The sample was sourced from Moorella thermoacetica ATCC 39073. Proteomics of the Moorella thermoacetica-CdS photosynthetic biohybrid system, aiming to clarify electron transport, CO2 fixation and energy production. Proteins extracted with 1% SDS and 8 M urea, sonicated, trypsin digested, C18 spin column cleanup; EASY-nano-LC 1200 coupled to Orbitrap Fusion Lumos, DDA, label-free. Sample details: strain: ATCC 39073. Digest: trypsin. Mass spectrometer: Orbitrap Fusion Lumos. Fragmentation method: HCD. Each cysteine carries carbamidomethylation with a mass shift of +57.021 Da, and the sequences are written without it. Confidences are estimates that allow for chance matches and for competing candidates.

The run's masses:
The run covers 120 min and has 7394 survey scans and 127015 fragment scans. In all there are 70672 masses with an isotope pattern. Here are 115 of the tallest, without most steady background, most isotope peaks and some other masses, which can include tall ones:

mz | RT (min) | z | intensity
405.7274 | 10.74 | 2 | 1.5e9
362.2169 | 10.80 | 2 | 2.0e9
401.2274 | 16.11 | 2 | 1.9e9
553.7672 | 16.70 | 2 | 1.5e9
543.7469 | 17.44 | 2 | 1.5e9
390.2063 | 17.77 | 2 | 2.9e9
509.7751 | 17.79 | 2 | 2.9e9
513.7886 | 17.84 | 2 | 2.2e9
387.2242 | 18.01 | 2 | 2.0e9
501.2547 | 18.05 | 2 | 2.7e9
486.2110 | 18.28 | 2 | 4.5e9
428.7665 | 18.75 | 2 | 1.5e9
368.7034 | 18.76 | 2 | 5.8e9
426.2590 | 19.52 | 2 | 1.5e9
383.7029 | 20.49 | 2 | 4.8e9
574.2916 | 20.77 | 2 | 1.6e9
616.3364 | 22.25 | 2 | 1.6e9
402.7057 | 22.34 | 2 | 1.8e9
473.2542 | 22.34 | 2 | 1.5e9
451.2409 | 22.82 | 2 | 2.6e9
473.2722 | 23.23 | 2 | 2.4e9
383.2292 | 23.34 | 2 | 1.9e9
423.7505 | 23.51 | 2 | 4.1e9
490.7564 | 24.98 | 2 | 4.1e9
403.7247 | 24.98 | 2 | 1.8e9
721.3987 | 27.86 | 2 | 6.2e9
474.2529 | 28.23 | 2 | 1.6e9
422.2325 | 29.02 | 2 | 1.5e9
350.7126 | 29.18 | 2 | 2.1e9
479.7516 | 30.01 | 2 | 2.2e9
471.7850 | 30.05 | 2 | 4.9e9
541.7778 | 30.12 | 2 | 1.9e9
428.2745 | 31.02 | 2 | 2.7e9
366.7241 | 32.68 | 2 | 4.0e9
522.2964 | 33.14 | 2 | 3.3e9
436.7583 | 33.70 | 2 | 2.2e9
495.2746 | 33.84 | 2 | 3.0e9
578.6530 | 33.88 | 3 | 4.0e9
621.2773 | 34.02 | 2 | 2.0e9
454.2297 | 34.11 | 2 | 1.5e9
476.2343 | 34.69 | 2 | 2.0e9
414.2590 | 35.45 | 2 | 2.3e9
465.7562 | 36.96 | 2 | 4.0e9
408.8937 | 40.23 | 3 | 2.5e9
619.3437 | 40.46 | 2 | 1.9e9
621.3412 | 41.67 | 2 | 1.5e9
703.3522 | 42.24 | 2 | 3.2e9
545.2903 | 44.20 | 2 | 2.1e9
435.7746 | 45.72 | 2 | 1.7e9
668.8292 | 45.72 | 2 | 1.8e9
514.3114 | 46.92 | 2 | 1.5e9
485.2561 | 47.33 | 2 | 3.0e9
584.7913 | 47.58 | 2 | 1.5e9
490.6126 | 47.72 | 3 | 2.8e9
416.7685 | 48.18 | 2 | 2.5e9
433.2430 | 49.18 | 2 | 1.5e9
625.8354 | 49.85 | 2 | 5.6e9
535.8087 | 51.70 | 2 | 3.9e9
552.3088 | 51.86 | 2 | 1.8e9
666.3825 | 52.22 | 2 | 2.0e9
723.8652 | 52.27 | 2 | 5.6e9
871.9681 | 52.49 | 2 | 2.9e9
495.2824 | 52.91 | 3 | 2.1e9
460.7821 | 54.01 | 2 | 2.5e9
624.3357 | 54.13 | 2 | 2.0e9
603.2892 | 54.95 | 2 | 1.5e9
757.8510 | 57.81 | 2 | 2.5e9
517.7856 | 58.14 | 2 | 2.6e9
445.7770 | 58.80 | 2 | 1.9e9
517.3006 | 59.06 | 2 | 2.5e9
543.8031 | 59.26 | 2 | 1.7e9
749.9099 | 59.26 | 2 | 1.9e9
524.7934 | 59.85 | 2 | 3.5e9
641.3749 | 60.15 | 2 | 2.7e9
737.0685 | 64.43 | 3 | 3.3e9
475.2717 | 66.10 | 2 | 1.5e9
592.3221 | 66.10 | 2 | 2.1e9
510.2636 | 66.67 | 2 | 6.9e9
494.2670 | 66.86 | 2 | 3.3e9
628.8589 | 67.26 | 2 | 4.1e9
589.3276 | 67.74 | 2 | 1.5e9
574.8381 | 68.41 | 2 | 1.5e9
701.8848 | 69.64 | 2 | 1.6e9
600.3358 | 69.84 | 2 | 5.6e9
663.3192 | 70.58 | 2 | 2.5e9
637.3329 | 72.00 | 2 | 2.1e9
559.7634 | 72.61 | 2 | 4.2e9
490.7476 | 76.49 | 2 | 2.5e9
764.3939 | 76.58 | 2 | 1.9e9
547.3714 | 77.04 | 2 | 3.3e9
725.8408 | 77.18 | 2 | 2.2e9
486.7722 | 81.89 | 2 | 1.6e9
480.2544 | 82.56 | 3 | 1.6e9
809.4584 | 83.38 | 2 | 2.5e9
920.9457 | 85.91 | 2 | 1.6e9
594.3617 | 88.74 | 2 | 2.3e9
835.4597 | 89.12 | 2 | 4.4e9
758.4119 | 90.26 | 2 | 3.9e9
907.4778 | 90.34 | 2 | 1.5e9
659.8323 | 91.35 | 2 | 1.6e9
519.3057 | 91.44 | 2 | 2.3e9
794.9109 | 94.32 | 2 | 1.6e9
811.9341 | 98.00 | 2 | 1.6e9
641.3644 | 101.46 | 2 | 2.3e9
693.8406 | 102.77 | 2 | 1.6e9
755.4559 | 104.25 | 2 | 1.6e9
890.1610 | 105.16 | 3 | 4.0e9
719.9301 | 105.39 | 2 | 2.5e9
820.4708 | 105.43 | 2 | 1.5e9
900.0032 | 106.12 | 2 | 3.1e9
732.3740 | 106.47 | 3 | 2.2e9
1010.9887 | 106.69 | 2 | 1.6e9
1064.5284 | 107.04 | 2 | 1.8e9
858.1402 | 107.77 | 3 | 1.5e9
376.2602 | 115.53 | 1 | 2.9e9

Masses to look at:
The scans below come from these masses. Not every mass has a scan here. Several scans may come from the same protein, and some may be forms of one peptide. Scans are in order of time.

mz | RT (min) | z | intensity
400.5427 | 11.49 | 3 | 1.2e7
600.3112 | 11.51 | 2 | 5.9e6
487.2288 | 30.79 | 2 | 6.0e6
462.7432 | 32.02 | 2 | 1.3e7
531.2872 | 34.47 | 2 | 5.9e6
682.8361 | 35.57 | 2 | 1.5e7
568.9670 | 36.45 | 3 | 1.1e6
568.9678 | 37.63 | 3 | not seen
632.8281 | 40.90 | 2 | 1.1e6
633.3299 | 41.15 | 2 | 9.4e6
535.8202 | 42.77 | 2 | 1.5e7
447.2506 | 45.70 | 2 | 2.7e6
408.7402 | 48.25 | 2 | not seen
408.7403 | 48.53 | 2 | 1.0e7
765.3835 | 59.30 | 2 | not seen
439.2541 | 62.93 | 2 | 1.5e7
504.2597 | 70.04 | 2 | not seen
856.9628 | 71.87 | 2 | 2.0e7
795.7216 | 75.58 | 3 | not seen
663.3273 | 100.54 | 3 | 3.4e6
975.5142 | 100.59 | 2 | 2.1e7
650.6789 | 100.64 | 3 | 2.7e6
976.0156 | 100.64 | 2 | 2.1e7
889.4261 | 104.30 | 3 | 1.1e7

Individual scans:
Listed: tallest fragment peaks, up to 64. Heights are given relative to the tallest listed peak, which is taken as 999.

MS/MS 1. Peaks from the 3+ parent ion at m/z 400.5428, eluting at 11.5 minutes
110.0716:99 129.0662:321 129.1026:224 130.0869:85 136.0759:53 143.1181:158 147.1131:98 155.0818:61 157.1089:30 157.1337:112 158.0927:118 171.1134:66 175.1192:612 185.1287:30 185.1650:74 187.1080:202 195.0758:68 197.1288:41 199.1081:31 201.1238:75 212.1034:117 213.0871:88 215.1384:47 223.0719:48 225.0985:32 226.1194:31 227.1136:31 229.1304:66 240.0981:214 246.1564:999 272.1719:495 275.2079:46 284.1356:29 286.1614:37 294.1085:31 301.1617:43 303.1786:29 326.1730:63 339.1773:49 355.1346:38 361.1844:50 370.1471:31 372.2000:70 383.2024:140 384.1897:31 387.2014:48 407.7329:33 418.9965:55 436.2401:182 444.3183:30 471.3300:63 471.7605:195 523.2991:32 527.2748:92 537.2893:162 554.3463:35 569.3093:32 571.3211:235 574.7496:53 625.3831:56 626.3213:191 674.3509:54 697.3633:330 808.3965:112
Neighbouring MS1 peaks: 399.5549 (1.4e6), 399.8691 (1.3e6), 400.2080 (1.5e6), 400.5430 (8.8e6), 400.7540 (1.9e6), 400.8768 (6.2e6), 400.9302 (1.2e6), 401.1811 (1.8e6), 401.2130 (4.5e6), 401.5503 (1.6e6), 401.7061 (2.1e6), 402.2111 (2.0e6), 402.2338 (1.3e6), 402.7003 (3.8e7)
ID: EQAGSRPLDAR [0.99]
Annotated peaks: y1-H2O at 157.1089, y1-NH3 at 158.0927, y1 at 175.1192, y2-NH3 at 229.1304, b2-H2O at 240.0981, y2 at 246.1564, y5++ at 286.1614, internal GSR at 301.1617, internal PLD at 326.1730, y3 at 361.1844, internal AGSR at 372.2000, y7++ at 407.7329, y8++ at 436.2401, y9++ at 471.7605, y10-NH3++ at 527.2748, y5 at 571.3211

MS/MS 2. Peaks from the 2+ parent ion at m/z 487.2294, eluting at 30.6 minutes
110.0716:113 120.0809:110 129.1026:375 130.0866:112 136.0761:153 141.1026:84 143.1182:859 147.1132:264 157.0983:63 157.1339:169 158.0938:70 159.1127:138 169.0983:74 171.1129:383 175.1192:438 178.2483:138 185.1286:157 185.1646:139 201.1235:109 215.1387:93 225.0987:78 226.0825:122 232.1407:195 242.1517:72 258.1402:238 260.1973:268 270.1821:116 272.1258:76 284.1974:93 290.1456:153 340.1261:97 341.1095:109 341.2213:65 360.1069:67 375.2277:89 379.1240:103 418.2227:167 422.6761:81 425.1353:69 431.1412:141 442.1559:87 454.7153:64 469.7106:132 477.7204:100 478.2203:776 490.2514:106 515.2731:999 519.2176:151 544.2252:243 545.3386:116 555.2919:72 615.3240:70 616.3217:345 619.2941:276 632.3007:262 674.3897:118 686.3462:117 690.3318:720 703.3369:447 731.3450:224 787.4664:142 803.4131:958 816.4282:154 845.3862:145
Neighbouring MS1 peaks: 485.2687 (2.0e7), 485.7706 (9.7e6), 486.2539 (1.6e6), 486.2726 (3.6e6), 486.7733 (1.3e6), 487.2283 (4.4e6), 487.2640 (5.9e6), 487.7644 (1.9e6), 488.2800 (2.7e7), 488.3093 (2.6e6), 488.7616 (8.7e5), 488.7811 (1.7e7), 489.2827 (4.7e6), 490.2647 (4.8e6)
ID: QNDTPWGR [0.99]
Annotated peaks: y1-NH3 at 158.0938, y1 at 175.1192, b2-H2O at 225.0987, b2-NH3 at 226.0825, y2 at 232.1407, y4++ at 258.1402, b3-H2O at 340.1261, b3-NH3 at 341.1095, y3 at 418.2227, b4-NH3 at 442.1559, prec-H2O++ at 478.2203, y4 at 515.2731, y5 at 616.3217, y6 at 731.3450, y7 at 845.3862
Another precursor seems to contribute: AVLAEDDIK [z=2] - y1 at 147.1132, b2 at 171.1129, y2 at 260.1973, b3 at 284.1974, y4 at 490.2514, y5 at 619.2941, y6 at 690.3318, y7 at 803.4131

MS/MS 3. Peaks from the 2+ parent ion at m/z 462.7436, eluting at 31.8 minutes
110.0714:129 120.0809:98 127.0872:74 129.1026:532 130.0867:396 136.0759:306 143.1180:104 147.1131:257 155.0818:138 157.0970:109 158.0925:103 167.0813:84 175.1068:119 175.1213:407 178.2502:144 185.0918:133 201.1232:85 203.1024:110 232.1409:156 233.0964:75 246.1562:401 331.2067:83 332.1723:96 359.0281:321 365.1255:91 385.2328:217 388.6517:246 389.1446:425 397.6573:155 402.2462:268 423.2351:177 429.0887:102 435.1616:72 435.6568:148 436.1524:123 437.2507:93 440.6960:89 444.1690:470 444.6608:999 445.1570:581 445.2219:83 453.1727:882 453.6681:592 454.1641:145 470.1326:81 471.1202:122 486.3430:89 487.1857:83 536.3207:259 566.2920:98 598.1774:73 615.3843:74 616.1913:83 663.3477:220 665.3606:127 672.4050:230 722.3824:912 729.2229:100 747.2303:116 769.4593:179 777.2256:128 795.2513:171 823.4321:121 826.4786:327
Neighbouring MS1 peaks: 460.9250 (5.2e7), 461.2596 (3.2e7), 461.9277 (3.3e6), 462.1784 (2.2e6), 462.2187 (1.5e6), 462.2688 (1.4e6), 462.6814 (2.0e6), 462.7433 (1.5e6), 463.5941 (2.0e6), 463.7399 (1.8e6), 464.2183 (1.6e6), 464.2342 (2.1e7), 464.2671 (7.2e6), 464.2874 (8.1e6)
ID: TTGEITFR [0.99]
Annotated peaks: imm. F at 120.0809, y1-NH3 at 158.0925, a2 at 175.1068, y1 at 175.1213, b2-H2O at 185.0918, b2 at 203.1024, y3 at 423.2351, y4 at 536.3207, y5 at 665.3606, y6 at 722.3824, y7 at 823.4321

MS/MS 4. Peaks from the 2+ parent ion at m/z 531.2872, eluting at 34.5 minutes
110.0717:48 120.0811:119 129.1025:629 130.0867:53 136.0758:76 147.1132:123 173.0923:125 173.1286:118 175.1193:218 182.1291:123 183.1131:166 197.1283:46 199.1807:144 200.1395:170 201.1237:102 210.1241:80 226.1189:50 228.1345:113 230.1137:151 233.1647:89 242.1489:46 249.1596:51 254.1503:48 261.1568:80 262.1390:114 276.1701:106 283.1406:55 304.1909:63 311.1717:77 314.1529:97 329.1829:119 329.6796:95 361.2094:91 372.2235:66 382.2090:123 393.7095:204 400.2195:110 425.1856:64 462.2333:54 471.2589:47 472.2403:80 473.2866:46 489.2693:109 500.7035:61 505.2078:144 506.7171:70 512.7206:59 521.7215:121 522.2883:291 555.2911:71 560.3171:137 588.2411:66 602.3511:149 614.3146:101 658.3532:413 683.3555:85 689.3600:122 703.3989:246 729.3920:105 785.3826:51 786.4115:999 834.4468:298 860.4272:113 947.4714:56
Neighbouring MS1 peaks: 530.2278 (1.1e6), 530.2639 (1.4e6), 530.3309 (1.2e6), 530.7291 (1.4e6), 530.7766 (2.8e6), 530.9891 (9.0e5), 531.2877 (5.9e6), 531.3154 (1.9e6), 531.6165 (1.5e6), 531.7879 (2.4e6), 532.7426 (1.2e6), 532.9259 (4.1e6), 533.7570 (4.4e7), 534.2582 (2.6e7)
ID: QVMTIQVDK [0.99]
Annotated peaks: y1-H2O at 129.1025, y1-NH3 at 130.0867, y1 at 147.1132, a2 at 200.1395, b2-H2O at 210.1241, b2 at 228.1345, y2 at 262.1390, y3 at 361.2094, y4-H2O at 471.2589, y4-NH3 at 472.2403, y4 at 489.2693, b5-H2O at 555.2911, y5 at 602.3511, b6-H2O at 683.3555, y6 at 703.3989, y7 at 834.4468

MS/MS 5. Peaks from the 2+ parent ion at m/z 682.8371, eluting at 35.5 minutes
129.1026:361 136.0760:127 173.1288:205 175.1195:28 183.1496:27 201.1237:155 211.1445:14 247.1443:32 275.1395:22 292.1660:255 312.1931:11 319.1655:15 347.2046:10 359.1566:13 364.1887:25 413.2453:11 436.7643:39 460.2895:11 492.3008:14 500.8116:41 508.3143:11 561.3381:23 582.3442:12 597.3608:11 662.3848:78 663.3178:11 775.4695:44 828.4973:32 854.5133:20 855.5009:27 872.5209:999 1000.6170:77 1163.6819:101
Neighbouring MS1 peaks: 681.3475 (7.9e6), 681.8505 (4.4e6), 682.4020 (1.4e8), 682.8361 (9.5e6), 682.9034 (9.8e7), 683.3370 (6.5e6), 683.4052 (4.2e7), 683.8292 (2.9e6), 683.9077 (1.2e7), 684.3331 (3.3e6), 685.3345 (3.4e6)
ID: TGEAVIMPANQPH [0.50]
Annotated peaks: b4 at 359.1566, y6 at 663.3178

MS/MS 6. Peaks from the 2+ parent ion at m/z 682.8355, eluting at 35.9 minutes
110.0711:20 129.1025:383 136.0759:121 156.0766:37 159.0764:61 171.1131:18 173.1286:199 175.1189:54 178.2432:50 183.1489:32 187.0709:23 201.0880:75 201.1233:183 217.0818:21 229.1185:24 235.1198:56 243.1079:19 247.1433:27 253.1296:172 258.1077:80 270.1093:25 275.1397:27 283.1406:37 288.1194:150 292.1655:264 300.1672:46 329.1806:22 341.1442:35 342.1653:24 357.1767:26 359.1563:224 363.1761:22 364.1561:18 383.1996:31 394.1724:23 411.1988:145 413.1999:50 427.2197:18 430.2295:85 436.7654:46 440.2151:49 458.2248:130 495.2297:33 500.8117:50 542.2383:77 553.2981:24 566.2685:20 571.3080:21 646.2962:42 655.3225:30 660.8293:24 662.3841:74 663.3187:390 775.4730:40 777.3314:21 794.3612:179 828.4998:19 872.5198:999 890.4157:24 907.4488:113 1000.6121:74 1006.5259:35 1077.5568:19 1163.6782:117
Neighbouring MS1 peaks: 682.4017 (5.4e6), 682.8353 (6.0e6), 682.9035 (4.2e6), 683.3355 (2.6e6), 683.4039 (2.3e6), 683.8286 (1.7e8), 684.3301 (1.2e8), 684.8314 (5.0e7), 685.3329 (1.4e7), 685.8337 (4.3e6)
ID: TGEAVIMPANQPH [0.99]
Annotated peaks: imm. H at 110.0711, y1 at 156.0766, b2 at 159.0764, y2-H2O at 235.1198, y2 at 253.1296, internal GEA at 258.1077, b3-H2O at 270.1093, internal PAN at 283.1406, b3 at 288.1194, b4-H2O at 341.1442, internal GEAV at 357.1767, b4 at 359.1563, y3-H2O at 363.1761, internal PANQ at 411.1988, a5 at 430.2295, b5-H2O at 440.2151, b5 at 458.2248, y4 at 495.2297, b6-H2O at 553.2981, y5 at 566.2685, b6 at 571.3080, y6-NH3 at 646.2962, y6 at 663.3187, y7-NH3 at 777.3314, y7 at 794.3612, y8-NH3 at 890.4157, y8 at 907.4488, y10 at 1077.5568

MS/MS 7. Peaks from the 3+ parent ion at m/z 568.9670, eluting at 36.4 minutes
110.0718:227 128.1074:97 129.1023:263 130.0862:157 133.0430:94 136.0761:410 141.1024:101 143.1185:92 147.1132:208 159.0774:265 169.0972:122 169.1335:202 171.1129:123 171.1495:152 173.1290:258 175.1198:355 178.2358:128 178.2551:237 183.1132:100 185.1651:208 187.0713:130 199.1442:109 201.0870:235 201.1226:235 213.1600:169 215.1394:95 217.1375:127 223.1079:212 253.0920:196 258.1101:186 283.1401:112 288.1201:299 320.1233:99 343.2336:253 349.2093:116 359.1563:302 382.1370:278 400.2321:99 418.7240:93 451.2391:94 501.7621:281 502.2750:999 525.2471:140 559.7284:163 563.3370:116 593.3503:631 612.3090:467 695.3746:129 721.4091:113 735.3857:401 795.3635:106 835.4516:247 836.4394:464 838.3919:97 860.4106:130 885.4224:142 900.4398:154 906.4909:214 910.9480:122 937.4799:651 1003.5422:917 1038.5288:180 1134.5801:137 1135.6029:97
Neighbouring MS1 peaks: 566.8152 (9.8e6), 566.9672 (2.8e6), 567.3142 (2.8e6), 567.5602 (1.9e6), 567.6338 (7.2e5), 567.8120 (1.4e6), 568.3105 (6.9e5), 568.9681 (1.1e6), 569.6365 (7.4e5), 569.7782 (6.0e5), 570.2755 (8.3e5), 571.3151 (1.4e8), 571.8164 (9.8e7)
Relative to scan 6, this peptide measures about 340.22 Da heavier. The peaks in common include scan 6's b2, b3 and b4. Moved by the same mass: that scan's y2 to 593.3503 (y5 here), y4 to 835.4516 (y7 here), y5 to 906.4909 (y8 here), y6 to 1003.5422 (y9 here), y7 to 1134.5801 (y10 here).
ID: TGEAVIMPANQPHALR [0.99]
Annotated peaks: imm. H at 110.0718, b2 at 159.0774, y1 at 175.1198, internal GEA at 258.1101, internal PAN at 283.1401, b3 at 288.1201, b4 at 359.1563, y9++ at 502.2750, y5 at 593.3503, y6 at 721.4091, y7 at 835.4516, y8 at 906.4909, y9 at 1003.5422, y10 at 1134.5801

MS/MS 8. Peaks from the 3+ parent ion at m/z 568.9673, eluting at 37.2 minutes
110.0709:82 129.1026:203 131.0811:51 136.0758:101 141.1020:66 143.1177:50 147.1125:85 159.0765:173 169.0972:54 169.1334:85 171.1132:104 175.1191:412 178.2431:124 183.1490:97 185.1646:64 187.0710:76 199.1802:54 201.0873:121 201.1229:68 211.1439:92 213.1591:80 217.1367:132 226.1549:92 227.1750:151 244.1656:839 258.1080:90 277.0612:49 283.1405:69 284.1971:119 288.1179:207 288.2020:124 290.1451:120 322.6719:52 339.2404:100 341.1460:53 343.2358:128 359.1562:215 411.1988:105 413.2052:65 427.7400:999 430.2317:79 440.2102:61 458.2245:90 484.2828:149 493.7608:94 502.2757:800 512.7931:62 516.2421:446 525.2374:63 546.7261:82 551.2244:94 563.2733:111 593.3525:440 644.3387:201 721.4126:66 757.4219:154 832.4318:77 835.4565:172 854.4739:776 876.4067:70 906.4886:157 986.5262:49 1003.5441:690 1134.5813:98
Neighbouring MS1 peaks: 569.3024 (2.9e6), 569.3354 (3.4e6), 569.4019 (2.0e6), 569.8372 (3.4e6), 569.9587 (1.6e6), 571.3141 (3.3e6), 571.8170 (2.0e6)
The same precursor as scan 7. The peaks in common include scan 7's y1, y5, y6, y7, y8, y9, y9++ and y10.
ID: TGEAVIMPANQPHALR [0.99]
Annotated peaks: imm. H at 110.0709, a2 at 131.0811, b2 at 159.0765, y1 at 175.1191, internal GEA at 258.1080, internal PAN at 283.1405, internal AVI at 284.1971, b3 at 288.1179, y2 at 288.2020, b4-H2O at 341.1460, b4 at 359.1562, internal PANQ at 411.1988, a5 at 430.2317, b5-H2O at 440.2102, b5 at 458.2245, y9-NH3++ at 493.7608, y9++ at 502.2757, y5 at 593.3525, y6 at 721.4126, y7 at 835.4565, y8 at 906.4886, y9-NH3 at 986.5262, y9 at 1003.5441, y10 at 1134.5813

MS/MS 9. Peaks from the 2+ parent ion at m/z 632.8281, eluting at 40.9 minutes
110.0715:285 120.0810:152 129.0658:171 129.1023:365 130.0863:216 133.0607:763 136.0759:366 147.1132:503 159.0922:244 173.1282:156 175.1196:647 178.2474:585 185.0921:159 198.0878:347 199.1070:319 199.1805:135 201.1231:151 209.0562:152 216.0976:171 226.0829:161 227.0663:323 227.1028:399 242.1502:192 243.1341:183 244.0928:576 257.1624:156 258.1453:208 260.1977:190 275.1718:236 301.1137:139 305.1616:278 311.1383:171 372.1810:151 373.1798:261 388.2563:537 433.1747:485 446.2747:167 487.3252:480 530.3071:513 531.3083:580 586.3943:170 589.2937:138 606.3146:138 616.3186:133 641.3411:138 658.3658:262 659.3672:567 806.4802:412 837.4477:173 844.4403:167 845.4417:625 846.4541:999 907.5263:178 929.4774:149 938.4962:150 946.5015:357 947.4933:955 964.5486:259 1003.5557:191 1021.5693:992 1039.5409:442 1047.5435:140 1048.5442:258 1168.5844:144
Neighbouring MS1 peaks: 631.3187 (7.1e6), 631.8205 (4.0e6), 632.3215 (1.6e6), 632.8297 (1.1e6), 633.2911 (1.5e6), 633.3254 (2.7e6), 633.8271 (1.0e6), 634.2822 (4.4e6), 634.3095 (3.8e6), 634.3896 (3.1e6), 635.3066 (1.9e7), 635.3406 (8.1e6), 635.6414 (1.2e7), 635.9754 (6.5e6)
ID: DQGGTGYVVLQK [0.99]
Annotated peaks: y1-H2O at 129.1023, y1-NH3 at 130.0863, imm. Y at 136.0759, y1 at 147.1132, a2 at 216.0976, b2-H2O at 226.0829, b2-NH3 at 227.0663, b2 at 244.0928, y2-H2O at 257.1624, y2-NH3 at 258.1453, y2 at 275.1718, b3 at 301.1137, y3 at 388.2563, y4 at 487.3252, y5 at 586.3943, y7 at 806.4802, y8 at 907.5263, y9 at 964.5486, y10-H2O at 1003.5557, y10 at 1021.5693

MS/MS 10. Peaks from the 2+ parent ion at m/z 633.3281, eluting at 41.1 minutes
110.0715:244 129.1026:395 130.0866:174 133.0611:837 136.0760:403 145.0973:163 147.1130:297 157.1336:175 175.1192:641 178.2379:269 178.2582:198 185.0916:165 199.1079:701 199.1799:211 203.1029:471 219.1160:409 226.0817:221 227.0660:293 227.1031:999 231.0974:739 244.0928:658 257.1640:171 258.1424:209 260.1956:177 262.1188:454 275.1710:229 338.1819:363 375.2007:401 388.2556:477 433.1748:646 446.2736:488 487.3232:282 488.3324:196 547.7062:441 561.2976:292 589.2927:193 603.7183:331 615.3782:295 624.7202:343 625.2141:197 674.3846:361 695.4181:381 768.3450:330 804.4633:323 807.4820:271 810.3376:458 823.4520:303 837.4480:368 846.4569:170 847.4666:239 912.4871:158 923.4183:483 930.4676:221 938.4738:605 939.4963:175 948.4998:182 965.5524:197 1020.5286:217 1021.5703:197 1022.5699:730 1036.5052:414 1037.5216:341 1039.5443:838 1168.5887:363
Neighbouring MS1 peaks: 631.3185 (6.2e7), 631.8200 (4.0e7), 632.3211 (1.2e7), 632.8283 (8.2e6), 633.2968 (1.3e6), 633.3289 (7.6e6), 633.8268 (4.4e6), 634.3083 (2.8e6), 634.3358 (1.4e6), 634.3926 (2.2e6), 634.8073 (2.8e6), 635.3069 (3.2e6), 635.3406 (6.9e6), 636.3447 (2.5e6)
ID: DQGGTGYVVLQK isolated at M+1 [0.85]
Annotated peaks: y1-H2O at 129.1026, y1-NH3 at 130.0866, imm. Y at 136.0760, y1 at 147.1130, b2-H2O at 226.0817, b2-NH3 at 227.0660, b2 at 244.0928, y2-NH3 at 258.1424, y2 at 275.1710, y3 at 388.2556, y4 at 487.3232, y10 at 1021.5703, y10 M+1 at 1022.5699

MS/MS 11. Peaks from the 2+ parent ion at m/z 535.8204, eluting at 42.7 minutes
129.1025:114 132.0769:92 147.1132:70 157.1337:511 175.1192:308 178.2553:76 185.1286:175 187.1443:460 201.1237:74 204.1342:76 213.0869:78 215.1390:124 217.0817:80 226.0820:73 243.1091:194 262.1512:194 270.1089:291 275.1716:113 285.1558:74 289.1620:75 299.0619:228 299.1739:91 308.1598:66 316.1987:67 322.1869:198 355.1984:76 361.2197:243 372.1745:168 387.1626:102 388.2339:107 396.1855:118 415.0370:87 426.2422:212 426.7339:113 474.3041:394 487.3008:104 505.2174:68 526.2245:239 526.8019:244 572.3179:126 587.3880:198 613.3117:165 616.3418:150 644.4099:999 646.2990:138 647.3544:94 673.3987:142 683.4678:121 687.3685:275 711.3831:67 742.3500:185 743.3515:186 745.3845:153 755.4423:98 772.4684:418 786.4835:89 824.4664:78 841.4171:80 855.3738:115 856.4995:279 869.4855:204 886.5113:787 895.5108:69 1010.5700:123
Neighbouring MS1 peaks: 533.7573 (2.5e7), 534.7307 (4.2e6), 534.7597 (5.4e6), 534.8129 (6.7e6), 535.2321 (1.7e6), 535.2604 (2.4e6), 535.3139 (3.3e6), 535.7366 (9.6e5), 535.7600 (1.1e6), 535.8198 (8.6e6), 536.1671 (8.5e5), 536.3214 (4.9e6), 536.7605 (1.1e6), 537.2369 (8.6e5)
ID: ALNQGLLVSR [0.99]
Annotated peaks: a2 at 157.1337, y1 at 175.1192, b2 at 185.1286, internal NQ at 243.1091, y2 at 262.1512, b3 at 299.1739, y3 at 361.2197, y4 at 474.3041, y5 at 587.3880, y6 at 644.4099, y7-NH3 at 755.4423, y7 at 772.4684, y8-NH3 at 869.4855, y8 at 886.5113

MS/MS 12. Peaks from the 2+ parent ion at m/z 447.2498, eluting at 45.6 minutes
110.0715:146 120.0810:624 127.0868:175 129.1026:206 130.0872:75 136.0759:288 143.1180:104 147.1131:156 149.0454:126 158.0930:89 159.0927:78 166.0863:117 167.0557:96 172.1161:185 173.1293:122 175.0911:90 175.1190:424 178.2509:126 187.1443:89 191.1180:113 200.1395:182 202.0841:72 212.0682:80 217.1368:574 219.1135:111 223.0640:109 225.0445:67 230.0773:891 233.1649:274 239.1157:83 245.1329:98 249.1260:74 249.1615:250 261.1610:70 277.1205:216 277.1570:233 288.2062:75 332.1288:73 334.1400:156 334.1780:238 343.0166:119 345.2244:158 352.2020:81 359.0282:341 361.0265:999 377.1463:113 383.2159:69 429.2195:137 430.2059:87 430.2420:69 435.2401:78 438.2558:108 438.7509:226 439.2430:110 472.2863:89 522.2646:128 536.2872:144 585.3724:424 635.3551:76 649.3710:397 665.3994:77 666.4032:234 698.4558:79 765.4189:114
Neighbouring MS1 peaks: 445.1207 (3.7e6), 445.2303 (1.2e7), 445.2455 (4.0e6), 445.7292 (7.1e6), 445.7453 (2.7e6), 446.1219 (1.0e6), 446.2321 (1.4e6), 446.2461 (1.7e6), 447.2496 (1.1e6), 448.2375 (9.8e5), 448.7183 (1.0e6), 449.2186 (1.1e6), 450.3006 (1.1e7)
ID: MILTM(ox)IR [0.99]
Annotated peaks: y1-NH3 at 158.0930, y1 at 175.1190, a2 at 217.1368, b2 at 245.1329, y2 at 288.2062, y3 at 435.2401, y4-CH4SO at 472.2863, y4 at 536.2872, y5-CH4SO at 585.3724, y5 at 649.3710, y6-CH4SO at 698.4558

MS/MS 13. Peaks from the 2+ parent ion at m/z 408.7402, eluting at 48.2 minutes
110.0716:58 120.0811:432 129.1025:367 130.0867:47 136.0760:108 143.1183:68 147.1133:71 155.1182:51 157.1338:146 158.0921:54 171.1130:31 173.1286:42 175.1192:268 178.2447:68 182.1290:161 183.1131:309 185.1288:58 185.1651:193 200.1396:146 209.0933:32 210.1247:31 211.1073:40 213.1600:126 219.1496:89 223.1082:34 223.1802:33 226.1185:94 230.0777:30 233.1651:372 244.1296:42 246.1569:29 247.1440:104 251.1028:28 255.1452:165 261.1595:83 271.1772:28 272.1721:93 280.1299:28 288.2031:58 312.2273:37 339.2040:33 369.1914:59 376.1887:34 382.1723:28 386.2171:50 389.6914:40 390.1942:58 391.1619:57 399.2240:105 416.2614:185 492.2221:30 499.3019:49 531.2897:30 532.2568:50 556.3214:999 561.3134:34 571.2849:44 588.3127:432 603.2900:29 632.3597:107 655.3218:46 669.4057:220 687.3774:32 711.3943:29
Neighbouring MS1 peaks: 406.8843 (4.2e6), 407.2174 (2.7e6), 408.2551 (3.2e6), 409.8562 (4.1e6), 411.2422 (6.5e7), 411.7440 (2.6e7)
ID: FLGINPR [0.99]
Annotated peaks: imm. F at 120.0811, internal LG-CO at 143.1183, y1-NH3 at 158.0921, internal LG at 171.1130, y1 at 175.1192, a2 at 233.1651, y2-NH3 at 255.1452, b2 at 261.1595, y2 at 272.1721, y3-NH3 at 369.1914, y3 at 386.2171, y4 at 499.3019, y5 at 556.3214, y6 at 669.4057

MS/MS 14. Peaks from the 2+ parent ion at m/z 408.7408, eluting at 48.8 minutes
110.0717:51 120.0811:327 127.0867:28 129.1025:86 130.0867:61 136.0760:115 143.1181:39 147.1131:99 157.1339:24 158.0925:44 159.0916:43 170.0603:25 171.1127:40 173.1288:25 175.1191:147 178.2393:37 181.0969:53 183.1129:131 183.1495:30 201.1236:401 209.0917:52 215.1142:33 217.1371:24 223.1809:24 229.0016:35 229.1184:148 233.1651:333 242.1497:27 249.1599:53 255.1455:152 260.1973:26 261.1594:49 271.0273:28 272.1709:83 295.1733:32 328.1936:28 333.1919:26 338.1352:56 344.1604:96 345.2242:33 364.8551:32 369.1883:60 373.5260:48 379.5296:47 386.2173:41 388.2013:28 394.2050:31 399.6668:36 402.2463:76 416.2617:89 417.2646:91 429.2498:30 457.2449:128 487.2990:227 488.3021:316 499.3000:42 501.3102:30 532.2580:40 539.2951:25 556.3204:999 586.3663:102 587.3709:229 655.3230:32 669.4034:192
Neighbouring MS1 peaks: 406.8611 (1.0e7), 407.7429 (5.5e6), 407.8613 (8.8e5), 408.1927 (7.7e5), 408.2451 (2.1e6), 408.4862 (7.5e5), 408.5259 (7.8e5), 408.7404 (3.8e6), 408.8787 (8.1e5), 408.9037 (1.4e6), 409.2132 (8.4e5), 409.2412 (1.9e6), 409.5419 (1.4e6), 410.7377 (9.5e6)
Same precursor as scan 13. Shared peaks include scan 13's b2, y1, y2, y3, y4, y5 and y6.
ID: FLGINPR [0.99]
Annotated peaks: imm. F at 120.0811, internal LG-CO at 143.1181, y1-NH3 at 158.0925, internal LG at 171.1127, y1 at 175.1191, a2 at 233.1651, y2-NH3 at 255.1455, b2 at 261.1594, y2 at 272.1709, y3-NH3 at 369.1883, y3 at 386.2173, y4 at 499.3000, y5-NH3 at 539.2951, y5 at 556.3204, y6 at 669.4034
Another precursor seems to contribute: DLVAAIGR [z=2] - b2 at 229.1184, y3 at 345.2242, y4 at 416.2617, y5 at 487.2990, y6 at 586.3663

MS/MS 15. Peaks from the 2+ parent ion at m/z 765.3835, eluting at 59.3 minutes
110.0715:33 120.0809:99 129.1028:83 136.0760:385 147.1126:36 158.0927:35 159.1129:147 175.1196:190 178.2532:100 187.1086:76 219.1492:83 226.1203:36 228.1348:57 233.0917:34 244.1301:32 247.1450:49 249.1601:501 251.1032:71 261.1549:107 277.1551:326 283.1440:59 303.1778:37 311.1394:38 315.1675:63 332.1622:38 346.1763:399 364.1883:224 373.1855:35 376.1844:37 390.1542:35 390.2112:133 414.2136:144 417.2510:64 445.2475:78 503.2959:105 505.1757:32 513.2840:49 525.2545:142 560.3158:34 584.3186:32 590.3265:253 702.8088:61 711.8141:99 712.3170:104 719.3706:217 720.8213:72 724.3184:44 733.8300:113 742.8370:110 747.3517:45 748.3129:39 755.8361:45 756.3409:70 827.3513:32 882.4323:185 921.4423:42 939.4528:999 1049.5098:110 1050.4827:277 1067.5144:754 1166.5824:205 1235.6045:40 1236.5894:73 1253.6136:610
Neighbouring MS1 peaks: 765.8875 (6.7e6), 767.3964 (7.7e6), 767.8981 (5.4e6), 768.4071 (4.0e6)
ID: LYSVQGYESLSQR [0.99]
Annotated peaks: imm. Y at 136.0760, y1-NH3 at 158.0927, internal SV-CO at 159.1129, y1 at 175.1196, internal SV at 187.1086, internal VQ at 228.1348, internal YS-H2O at 233.0917, a2 at 249.1601, internal YS at 251.1032, b2 at 277.1551, y2 at 303.1778, internal SVQ at 315.1675, b3-H2O at 346.1763, b3 at 364.1883, y3-NH3 at 373.1855, y3 at 390.2112, b4-H2O at 445.2475, y4 at 503.2959, y9-H2O++ at 525.2545, y5 at 590.3265, y6 at 719.3706, y7 at 882.4323, y8-H2O at 921.4423, y8 at 939.4528, y9-H2O at 1049.5098, y9-NH3 at 1050.4827, y9 at 1067.5144, y10 at 1166.5824, y11-H2O at 1235.6045, y11-NH3 at 1236.5894, y11 at 1253.6136

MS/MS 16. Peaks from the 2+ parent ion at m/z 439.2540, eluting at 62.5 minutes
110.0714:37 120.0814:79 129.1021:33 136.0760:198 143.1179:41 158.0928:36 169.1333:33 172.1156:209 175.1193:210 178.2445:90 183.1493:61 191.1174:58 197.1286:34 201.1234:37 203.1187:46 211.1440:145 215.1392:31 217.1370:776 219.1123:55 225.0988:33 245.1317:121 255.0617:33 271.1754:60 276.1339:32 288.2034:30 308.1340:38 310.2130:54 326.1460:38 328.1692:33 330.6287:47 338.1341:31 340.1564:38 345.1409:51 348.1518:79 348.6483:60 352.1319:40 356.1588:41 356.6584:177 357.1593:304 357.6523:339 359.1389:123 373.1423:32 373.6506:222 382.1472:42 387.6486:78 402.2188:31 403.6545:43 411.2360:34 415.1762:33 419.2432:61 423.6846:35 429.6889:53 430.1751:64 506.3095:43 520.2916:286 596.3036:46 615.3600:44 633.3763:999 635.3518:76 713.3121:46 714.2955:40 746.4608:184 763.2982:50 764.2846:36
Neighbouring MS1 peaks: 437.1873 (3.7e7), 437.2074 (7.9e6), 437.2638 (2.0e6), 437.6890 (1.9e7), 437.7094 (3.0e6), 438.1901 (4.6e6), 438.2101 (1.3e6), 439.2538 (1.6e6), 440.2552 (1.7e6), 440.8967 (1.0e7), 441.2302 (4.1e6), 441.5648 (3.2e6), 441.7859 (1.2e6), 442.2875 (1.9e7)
Against scan 12, this peptide measures about 15.99 Da lighter. The peaks in common include that scan's b2, y1 and y2. Shifted by that mass: scan 12's y3 to 419.2432, y4 to 520.2916, y5 to 633.3763.
ID: MILTMIR [0.99]
Annotated peaks: y1-NH3 at 158.0928, y1 at 175.1193, internal LT-H2O at 197.1286, internal LT at 215.1392, a2 at 217.1370, b2 at 245.1317, y2-NH3 at 271.1754, y2 at 288.2034, y3-NH3 at 402.2188, y3 at 419.2432, y4 at 520.2916, y5-H2O at 615.3600, y5 at 633.3763, y6 at 746.4608

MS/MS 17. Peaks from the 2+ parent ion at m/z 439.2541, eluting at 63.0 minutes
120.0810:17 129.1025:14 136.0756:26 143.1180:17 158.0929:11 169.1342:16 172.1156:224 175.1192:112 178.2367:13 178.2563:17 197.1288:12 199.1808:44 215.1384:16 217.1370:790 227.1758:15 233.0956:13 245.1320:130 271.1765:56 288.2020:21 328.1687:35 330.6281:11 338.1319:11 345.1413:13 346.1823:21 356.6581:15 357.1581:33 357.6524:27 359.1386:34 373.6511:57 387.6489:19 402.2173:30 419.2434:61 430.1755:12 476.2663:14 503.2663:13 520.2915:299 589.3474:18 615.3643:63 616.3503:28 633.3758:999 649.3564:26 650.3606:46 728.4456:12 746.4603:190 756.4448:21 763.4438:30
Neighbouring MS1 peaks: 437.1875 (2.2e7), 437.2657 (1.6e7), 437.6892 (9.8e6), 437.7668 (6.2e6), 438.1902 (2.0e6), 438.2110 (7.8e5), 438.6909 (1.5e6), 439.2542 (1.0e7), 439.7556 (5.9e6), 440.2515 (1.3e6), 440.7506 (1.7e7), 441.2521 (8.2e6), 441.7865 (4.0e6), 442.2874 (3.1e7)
Same precursor as scan 16. Shared peaks include scan 16's b2, y1, y2, y3, y4, y5 and y6.
ID: MILTMIR [0.99]
Annotated peaks: y1-NH3 at 158.0929, y1 at 175.1192, internal LT-H2O at 197.1288, internal IL-CO at 199.1808, internal LT at 215.1384, a2 at 217.1370, internal IL at 227.1758, internal TM at 233.0956, b2 at 245.1320, y2-NH3 at 271.1765, y2 at 288.2020, internal LTM-H2O at 328.1687, internal LTM at 346.1823, y3-NH3 at 402.2173, y3 at 419.2434, y4-NH3 at 503.2663, y4 at 520.2915, y5-H2O at 615.3643, y5-NH3 at 616.3503, y5 at 633.3758, y6-H2O at 728.4456, y6 at 746.4603

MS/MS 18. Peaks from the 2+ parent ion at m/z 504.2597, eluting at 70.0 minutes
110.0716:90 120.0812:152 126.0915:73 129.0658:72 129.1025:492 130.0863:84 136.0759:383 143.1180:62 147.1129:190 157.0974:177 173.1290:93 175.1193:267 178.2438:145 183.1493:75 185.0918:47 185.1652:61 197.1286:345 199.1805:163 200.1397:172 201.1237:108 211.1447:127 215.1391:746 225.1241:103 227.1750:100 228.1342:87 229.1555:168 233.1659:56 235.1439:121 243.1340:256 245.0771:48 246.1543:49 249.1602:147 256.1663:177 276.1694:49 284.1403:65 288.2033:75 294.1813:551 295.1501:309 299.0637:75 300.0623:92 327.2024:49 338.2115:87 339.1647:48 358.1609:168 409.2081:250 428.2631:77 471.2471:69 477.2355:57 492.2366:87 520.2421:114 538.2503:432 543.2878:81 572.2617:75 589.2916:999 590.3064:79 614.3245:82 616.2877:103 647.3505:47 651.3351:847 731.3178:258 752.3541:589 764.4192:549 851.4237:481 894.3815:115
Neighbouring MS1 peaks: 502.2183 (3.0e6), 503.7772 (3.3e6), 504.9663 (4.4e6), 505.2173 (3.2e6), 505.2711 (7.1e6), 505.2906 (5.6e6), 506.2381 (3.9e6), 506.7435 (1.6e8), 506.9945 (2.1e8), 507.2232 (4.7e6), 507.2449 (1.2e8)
ID: GVVYPWMR [0.99]
Annotated peaks: a2 at 129.1025, imm. Y at 136.0759, b2 at 157.0974, y1 at 175.1193, b3 at 256.1663, y4++ at 295.1501, y3 at 492.2366, y4-NH3 at 572.2617, y4 at 589.2916, y5 at 752.3541, y6 at 851.4237
Another precursor seems to contribute: EIILEDFK [z=2] - y1 at 147.1129, b2 at 243.1340, y2 at 294.1813, y3 at 409.2081, y4 at 538.2503, y5 at 651.3351, y6 at 764.4192

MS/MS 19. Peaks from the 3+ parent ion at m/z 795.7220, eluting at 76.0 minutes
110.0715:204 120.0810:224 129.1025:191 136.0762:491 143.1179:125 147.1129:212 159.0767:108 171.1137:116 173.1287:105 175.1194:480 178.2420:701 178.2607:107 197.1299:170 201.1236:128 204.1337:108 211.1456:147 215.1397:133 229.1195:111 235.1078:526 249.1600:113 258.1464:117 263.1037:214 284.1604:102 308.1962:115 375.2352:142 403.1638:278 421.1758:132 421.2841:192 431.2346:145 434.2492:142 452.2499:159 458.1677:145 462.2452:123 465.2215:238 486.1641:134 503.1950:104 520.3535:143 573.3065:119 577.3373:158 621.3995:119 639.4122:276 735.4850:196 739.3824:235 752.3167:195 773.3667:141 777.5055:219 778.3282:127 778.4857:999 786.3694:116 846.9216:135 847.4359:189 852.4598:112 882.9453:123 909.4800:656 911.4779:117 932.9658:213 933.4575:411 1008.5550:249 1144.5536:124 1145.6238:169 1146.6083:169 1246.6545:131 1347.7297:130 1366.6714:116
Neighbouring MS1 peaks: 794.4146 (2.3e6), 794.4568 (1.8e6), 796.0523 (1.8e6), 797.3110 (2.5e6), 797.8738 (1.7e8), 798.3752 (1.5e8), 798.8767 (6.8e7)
ID: unassigned

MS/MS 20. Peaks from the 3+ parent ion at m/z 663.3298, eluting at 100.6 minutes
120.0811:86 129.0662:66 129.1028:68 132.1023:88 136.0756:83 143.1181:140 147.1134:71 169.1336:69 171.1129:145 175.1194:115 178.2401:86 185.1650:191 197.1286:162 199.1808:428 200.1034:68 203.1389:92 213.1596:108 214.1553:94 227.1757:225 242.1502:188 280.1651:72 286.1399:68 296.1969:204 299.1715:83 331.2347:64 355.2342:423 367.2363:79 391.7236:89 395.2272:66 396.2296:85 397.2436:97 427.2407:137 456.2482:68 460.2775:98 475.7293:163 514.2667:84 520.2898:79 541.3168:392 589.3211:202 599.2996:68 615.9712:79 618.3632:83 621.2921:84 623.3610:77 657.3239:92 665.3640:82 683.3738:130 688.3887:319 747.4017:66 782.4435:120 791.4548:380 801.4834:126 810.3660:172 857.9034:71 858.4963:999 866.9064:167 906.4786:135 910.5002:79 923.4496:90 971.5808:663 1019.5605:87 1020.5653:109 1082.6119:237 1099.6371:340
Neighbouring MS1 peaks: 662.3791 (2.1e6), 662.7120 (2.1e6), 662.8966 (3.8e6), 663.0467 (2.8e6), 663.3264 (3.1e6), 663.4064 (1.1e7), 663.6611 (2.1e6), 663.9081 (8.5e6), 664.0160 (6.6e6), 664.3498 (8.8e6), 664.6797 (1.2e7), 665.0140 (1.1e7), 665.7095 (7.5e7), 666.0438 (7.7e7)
ID: AAILSELVDYQEGSIVSR, carrying a potassium ion in place of a proton (+37.956 Da) at an undetermined site [0.40]
Annotated peaks: imm. Y at 136.0756, y1 at 175.1194, y16+++ at 615.9712, y6 at 618.3632, prec-H2O+++ at 657.3239, y7 at 747.4017, y14++ at 810.3660, y15-H2O++ at 857.9034, y15++ at 866.9064, y16++ at 923.4496

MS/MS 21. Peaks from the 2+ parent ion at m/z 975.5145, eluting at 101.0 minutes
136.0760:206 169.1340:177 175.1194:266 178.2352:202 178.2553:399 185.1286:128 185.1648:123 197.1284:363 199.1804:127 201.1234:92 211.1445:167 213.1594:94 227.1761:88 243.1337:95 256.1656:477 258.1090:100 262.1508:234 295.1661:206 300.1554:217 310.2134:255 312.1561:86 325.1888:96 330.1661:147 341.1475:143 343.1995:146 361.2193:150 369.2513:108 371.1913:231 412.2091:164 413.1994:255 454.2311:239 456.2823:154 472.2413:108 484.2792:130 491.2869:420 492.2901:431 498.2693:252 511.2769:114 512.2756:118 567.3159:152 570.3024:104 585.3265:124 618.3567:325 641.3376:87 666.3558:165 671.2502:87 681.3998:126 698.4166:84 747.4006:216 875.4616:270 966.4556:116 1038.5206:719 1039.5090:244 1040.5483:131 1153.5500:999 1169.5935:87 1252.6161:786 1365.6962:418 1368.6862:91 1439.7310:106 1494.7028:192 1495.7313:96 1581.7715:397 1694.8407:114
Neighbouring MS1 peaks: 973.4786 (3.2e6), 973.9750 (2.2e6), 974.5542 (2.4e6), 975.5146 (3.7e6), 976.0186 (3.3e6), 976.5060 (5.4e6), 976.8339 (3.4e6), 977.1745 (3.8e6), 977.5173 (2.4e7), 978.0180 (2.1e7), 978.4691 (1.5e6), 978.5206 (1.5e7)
ID: AAILSELVDYQEGSIVSR [0.99]
Annotated peaks: imm. Y at 136.0760, y1 at 175.1194, internal AI at 185.1286, internal LV-CO at 185.1648, internal IL-CO at 199.1804, internal LS at 201.1234, internal LV at 213.1594, internal IL at 227.1761, internal EL at 243.1337, b3 at 256.1656, internal QE at 258.1090, y2 at 262.1508, internal LSE-H2O at 312.1561, internal LSE at 330.1661, y3 at 361.2193, b4 at 369.2513, b5 at 456.2823, b6-H2O at 567.3159, b6 at 585.3265, y6 at 618.3567, y7 at 747.4006, y8 at 875.4616, y9 at 1038.5206, y10 at 1153.5500, y11 at 1252.6161, y12 at 1365.6962, y14 at 1581.7715

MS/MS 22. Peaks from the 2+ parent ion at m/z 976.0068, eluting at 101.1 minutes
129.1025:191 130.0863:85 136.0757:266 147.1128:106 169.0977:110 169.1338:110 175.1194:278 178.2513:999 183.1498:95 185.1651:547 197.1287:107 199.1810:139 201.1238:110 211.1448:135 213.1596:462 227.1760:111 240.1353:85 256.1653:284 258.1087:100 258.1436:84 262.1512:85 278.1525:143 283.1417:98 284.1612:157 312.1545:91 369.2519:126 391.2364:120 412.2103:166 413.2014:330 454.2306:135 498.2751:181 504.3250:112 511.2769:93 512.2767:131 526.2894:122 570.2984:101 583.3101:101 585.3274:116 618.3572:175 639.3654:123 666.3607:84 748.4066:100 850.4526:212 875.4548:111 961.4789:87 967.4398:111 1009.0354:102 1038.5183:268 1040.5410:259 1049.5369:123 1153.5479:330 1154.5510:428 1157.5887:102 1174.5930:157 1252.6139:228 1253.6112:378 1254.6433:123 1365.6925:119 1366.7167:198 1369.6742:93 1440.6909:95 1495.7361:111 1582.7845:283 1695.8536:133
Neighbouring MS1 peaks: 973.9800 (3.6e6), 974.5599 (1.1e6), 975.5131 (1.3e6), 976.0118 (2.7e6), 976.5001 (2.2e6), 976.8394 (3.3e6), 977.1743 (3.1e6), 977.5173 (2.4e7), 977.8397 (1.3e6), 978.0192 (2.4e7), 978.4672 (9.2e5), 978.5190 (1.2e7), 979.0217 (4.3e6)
ID: unknown

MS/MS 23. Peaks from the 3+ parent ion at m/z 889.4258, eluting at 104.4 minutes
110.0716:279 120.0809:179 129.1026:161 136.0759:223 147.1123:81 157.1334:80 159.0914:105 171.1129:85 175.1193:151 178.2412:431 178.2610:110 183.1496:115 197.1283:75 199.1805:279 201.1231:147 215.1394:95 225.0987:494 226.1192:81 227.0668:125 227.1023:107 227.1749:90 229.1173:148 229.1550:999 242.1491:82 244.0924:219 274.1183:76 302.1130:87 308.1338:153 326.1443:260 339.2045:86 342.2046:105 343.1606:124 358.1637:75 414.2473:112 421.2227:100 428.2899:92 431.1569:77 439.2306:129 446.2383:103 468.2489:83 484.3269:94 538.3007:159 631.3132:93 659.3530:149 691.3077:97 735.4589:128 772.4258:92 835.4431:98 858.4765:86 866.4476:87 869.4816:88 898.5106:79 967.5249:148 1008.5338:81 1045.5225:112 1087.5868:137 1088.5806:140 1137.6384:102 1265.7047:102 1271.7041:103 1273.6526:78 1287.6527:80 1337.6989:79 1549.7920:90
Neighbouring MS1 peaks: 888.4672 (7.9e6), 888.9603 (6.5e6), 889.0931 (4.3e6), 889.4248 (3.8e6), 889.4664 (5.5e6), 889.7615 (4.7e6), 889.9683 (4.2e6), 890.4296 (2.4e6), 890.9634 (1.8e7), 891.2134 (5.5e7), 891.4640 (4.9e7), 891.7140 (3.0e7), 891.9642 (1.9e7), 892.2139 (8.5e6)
ID: IIDWEAAEMDGYHSVIFLEGNQK isolated at M+1 [0.50]
Annotated peaks: imm. H at 110.0716, imm. F at 120.0809, y1-H2O at 129.1026, imm. Y at 136.0759, y1 at 147.1123, imm. W at 159.0914, a2 at 199.1805, b2 at 227.1749, b3 at 342.2046, y4 at 446.2383, y7 at 835.4431, y11 at 1271.7041

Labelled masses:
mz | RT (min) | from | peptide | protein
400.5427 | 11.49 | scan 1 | EQAGSRPLDAR | Cupin region (Q2RGX4)
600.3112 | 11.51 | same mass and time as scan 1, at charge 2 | EQAGSRPLDAR | Cupin region (Q2RGX4)
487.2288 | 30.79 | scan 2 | QNDTPWGR | Uncharacterized protein (Q2RKM4)
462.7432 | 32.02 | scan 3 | TTGEITFR | Uncharacterized protein (Q2RKM4)
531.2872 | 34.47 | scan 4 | QVMTIQVDK | Uncharacterized protein (Q2RKM4)
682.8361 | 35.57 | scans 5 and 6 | TGEAVIMPANQPH | Cupin region (Q2RGX4)
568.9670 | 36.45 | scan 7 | TGEAVIMPANQPHALR | Cupin region (Q2RGX4)
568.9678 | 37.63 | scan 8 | TGEAVIMPANQPHALR | Cupin region (Q2RGX4)
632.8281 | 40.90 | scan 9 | DQGGTGYVVLQK | Uncharacterized protein (Q2RKM4)
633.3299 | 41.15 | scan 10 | DQGGTGYVVLQK isolated at M+1 | Uncharacterized protein (Q2RKM4)
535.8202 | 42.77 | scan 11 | ALNQGLLVSR | Uncharacterized protein (Q2RKM4)
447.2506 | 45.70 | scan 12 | MILTM(ox)IR | Cupin region (Q2RGX4)
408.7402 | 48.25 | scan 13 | FLGINPR | Uncharacterized protein (Q2RKM4)
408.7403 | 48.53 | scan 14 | FLGINPR | Uncharacterized protein (Q2RKM4)
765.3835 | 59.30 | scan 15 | LYSVQGYESLSQR | Uncharacterized protein (Q2RKM4)
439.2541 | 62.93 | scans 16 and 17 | MILTMIR | Cupin region (Q2RGX4)
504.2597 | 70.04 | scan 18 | GVVYPWMR | Uncharacterized protein (Q2RKM4)
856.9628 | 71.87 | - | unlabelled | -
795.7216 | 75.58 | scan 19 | unlabelled | -
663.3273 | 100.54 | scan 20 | AAILSELVDYQEGSIVSR, carrying a potassium ion in place of a proton (+37.956 Da) at an undetermined site (only a guess) | Cupin region (Q2RGX4), if the peptide is right
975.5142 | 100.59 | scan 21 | AAILSELVDYQEGSIVSR | Cupin region (Q2RGX4)
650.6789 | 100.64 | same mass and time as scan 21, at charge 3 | AAILSELVDYQEGSIVSR | Cupin region (Q2RGX4)
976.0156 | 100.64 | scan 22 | unlabelled | -
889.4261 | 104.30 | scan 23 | IIDWEAAEMDGYHSVIFLEGNQK isolated at M+1 (only a guess) | Uncharacterized protein (Q2RKM4), if the peptide is right

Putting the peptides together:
- Scans 1, 6, 7, 8, 12, 16, 17 and 21: 5 peptides of Cupin region (Moth_2019, Q2RGX4). These scans cover residues 5-33, 85-100 and 107-113 of its 114 residues. Scans 5 and 20 may belong here too.
- Scans 2, 3, 4, 9, 10, 11, 13, 14, 15 and 18: 8 peptides of Uncharacterized protein (Moth_0696, Q2RKM4). These scans cover residues 2-9, 57-71, 100-111, 135-147 and 164-190 of its 190 residues. Scan 23 may belong here too.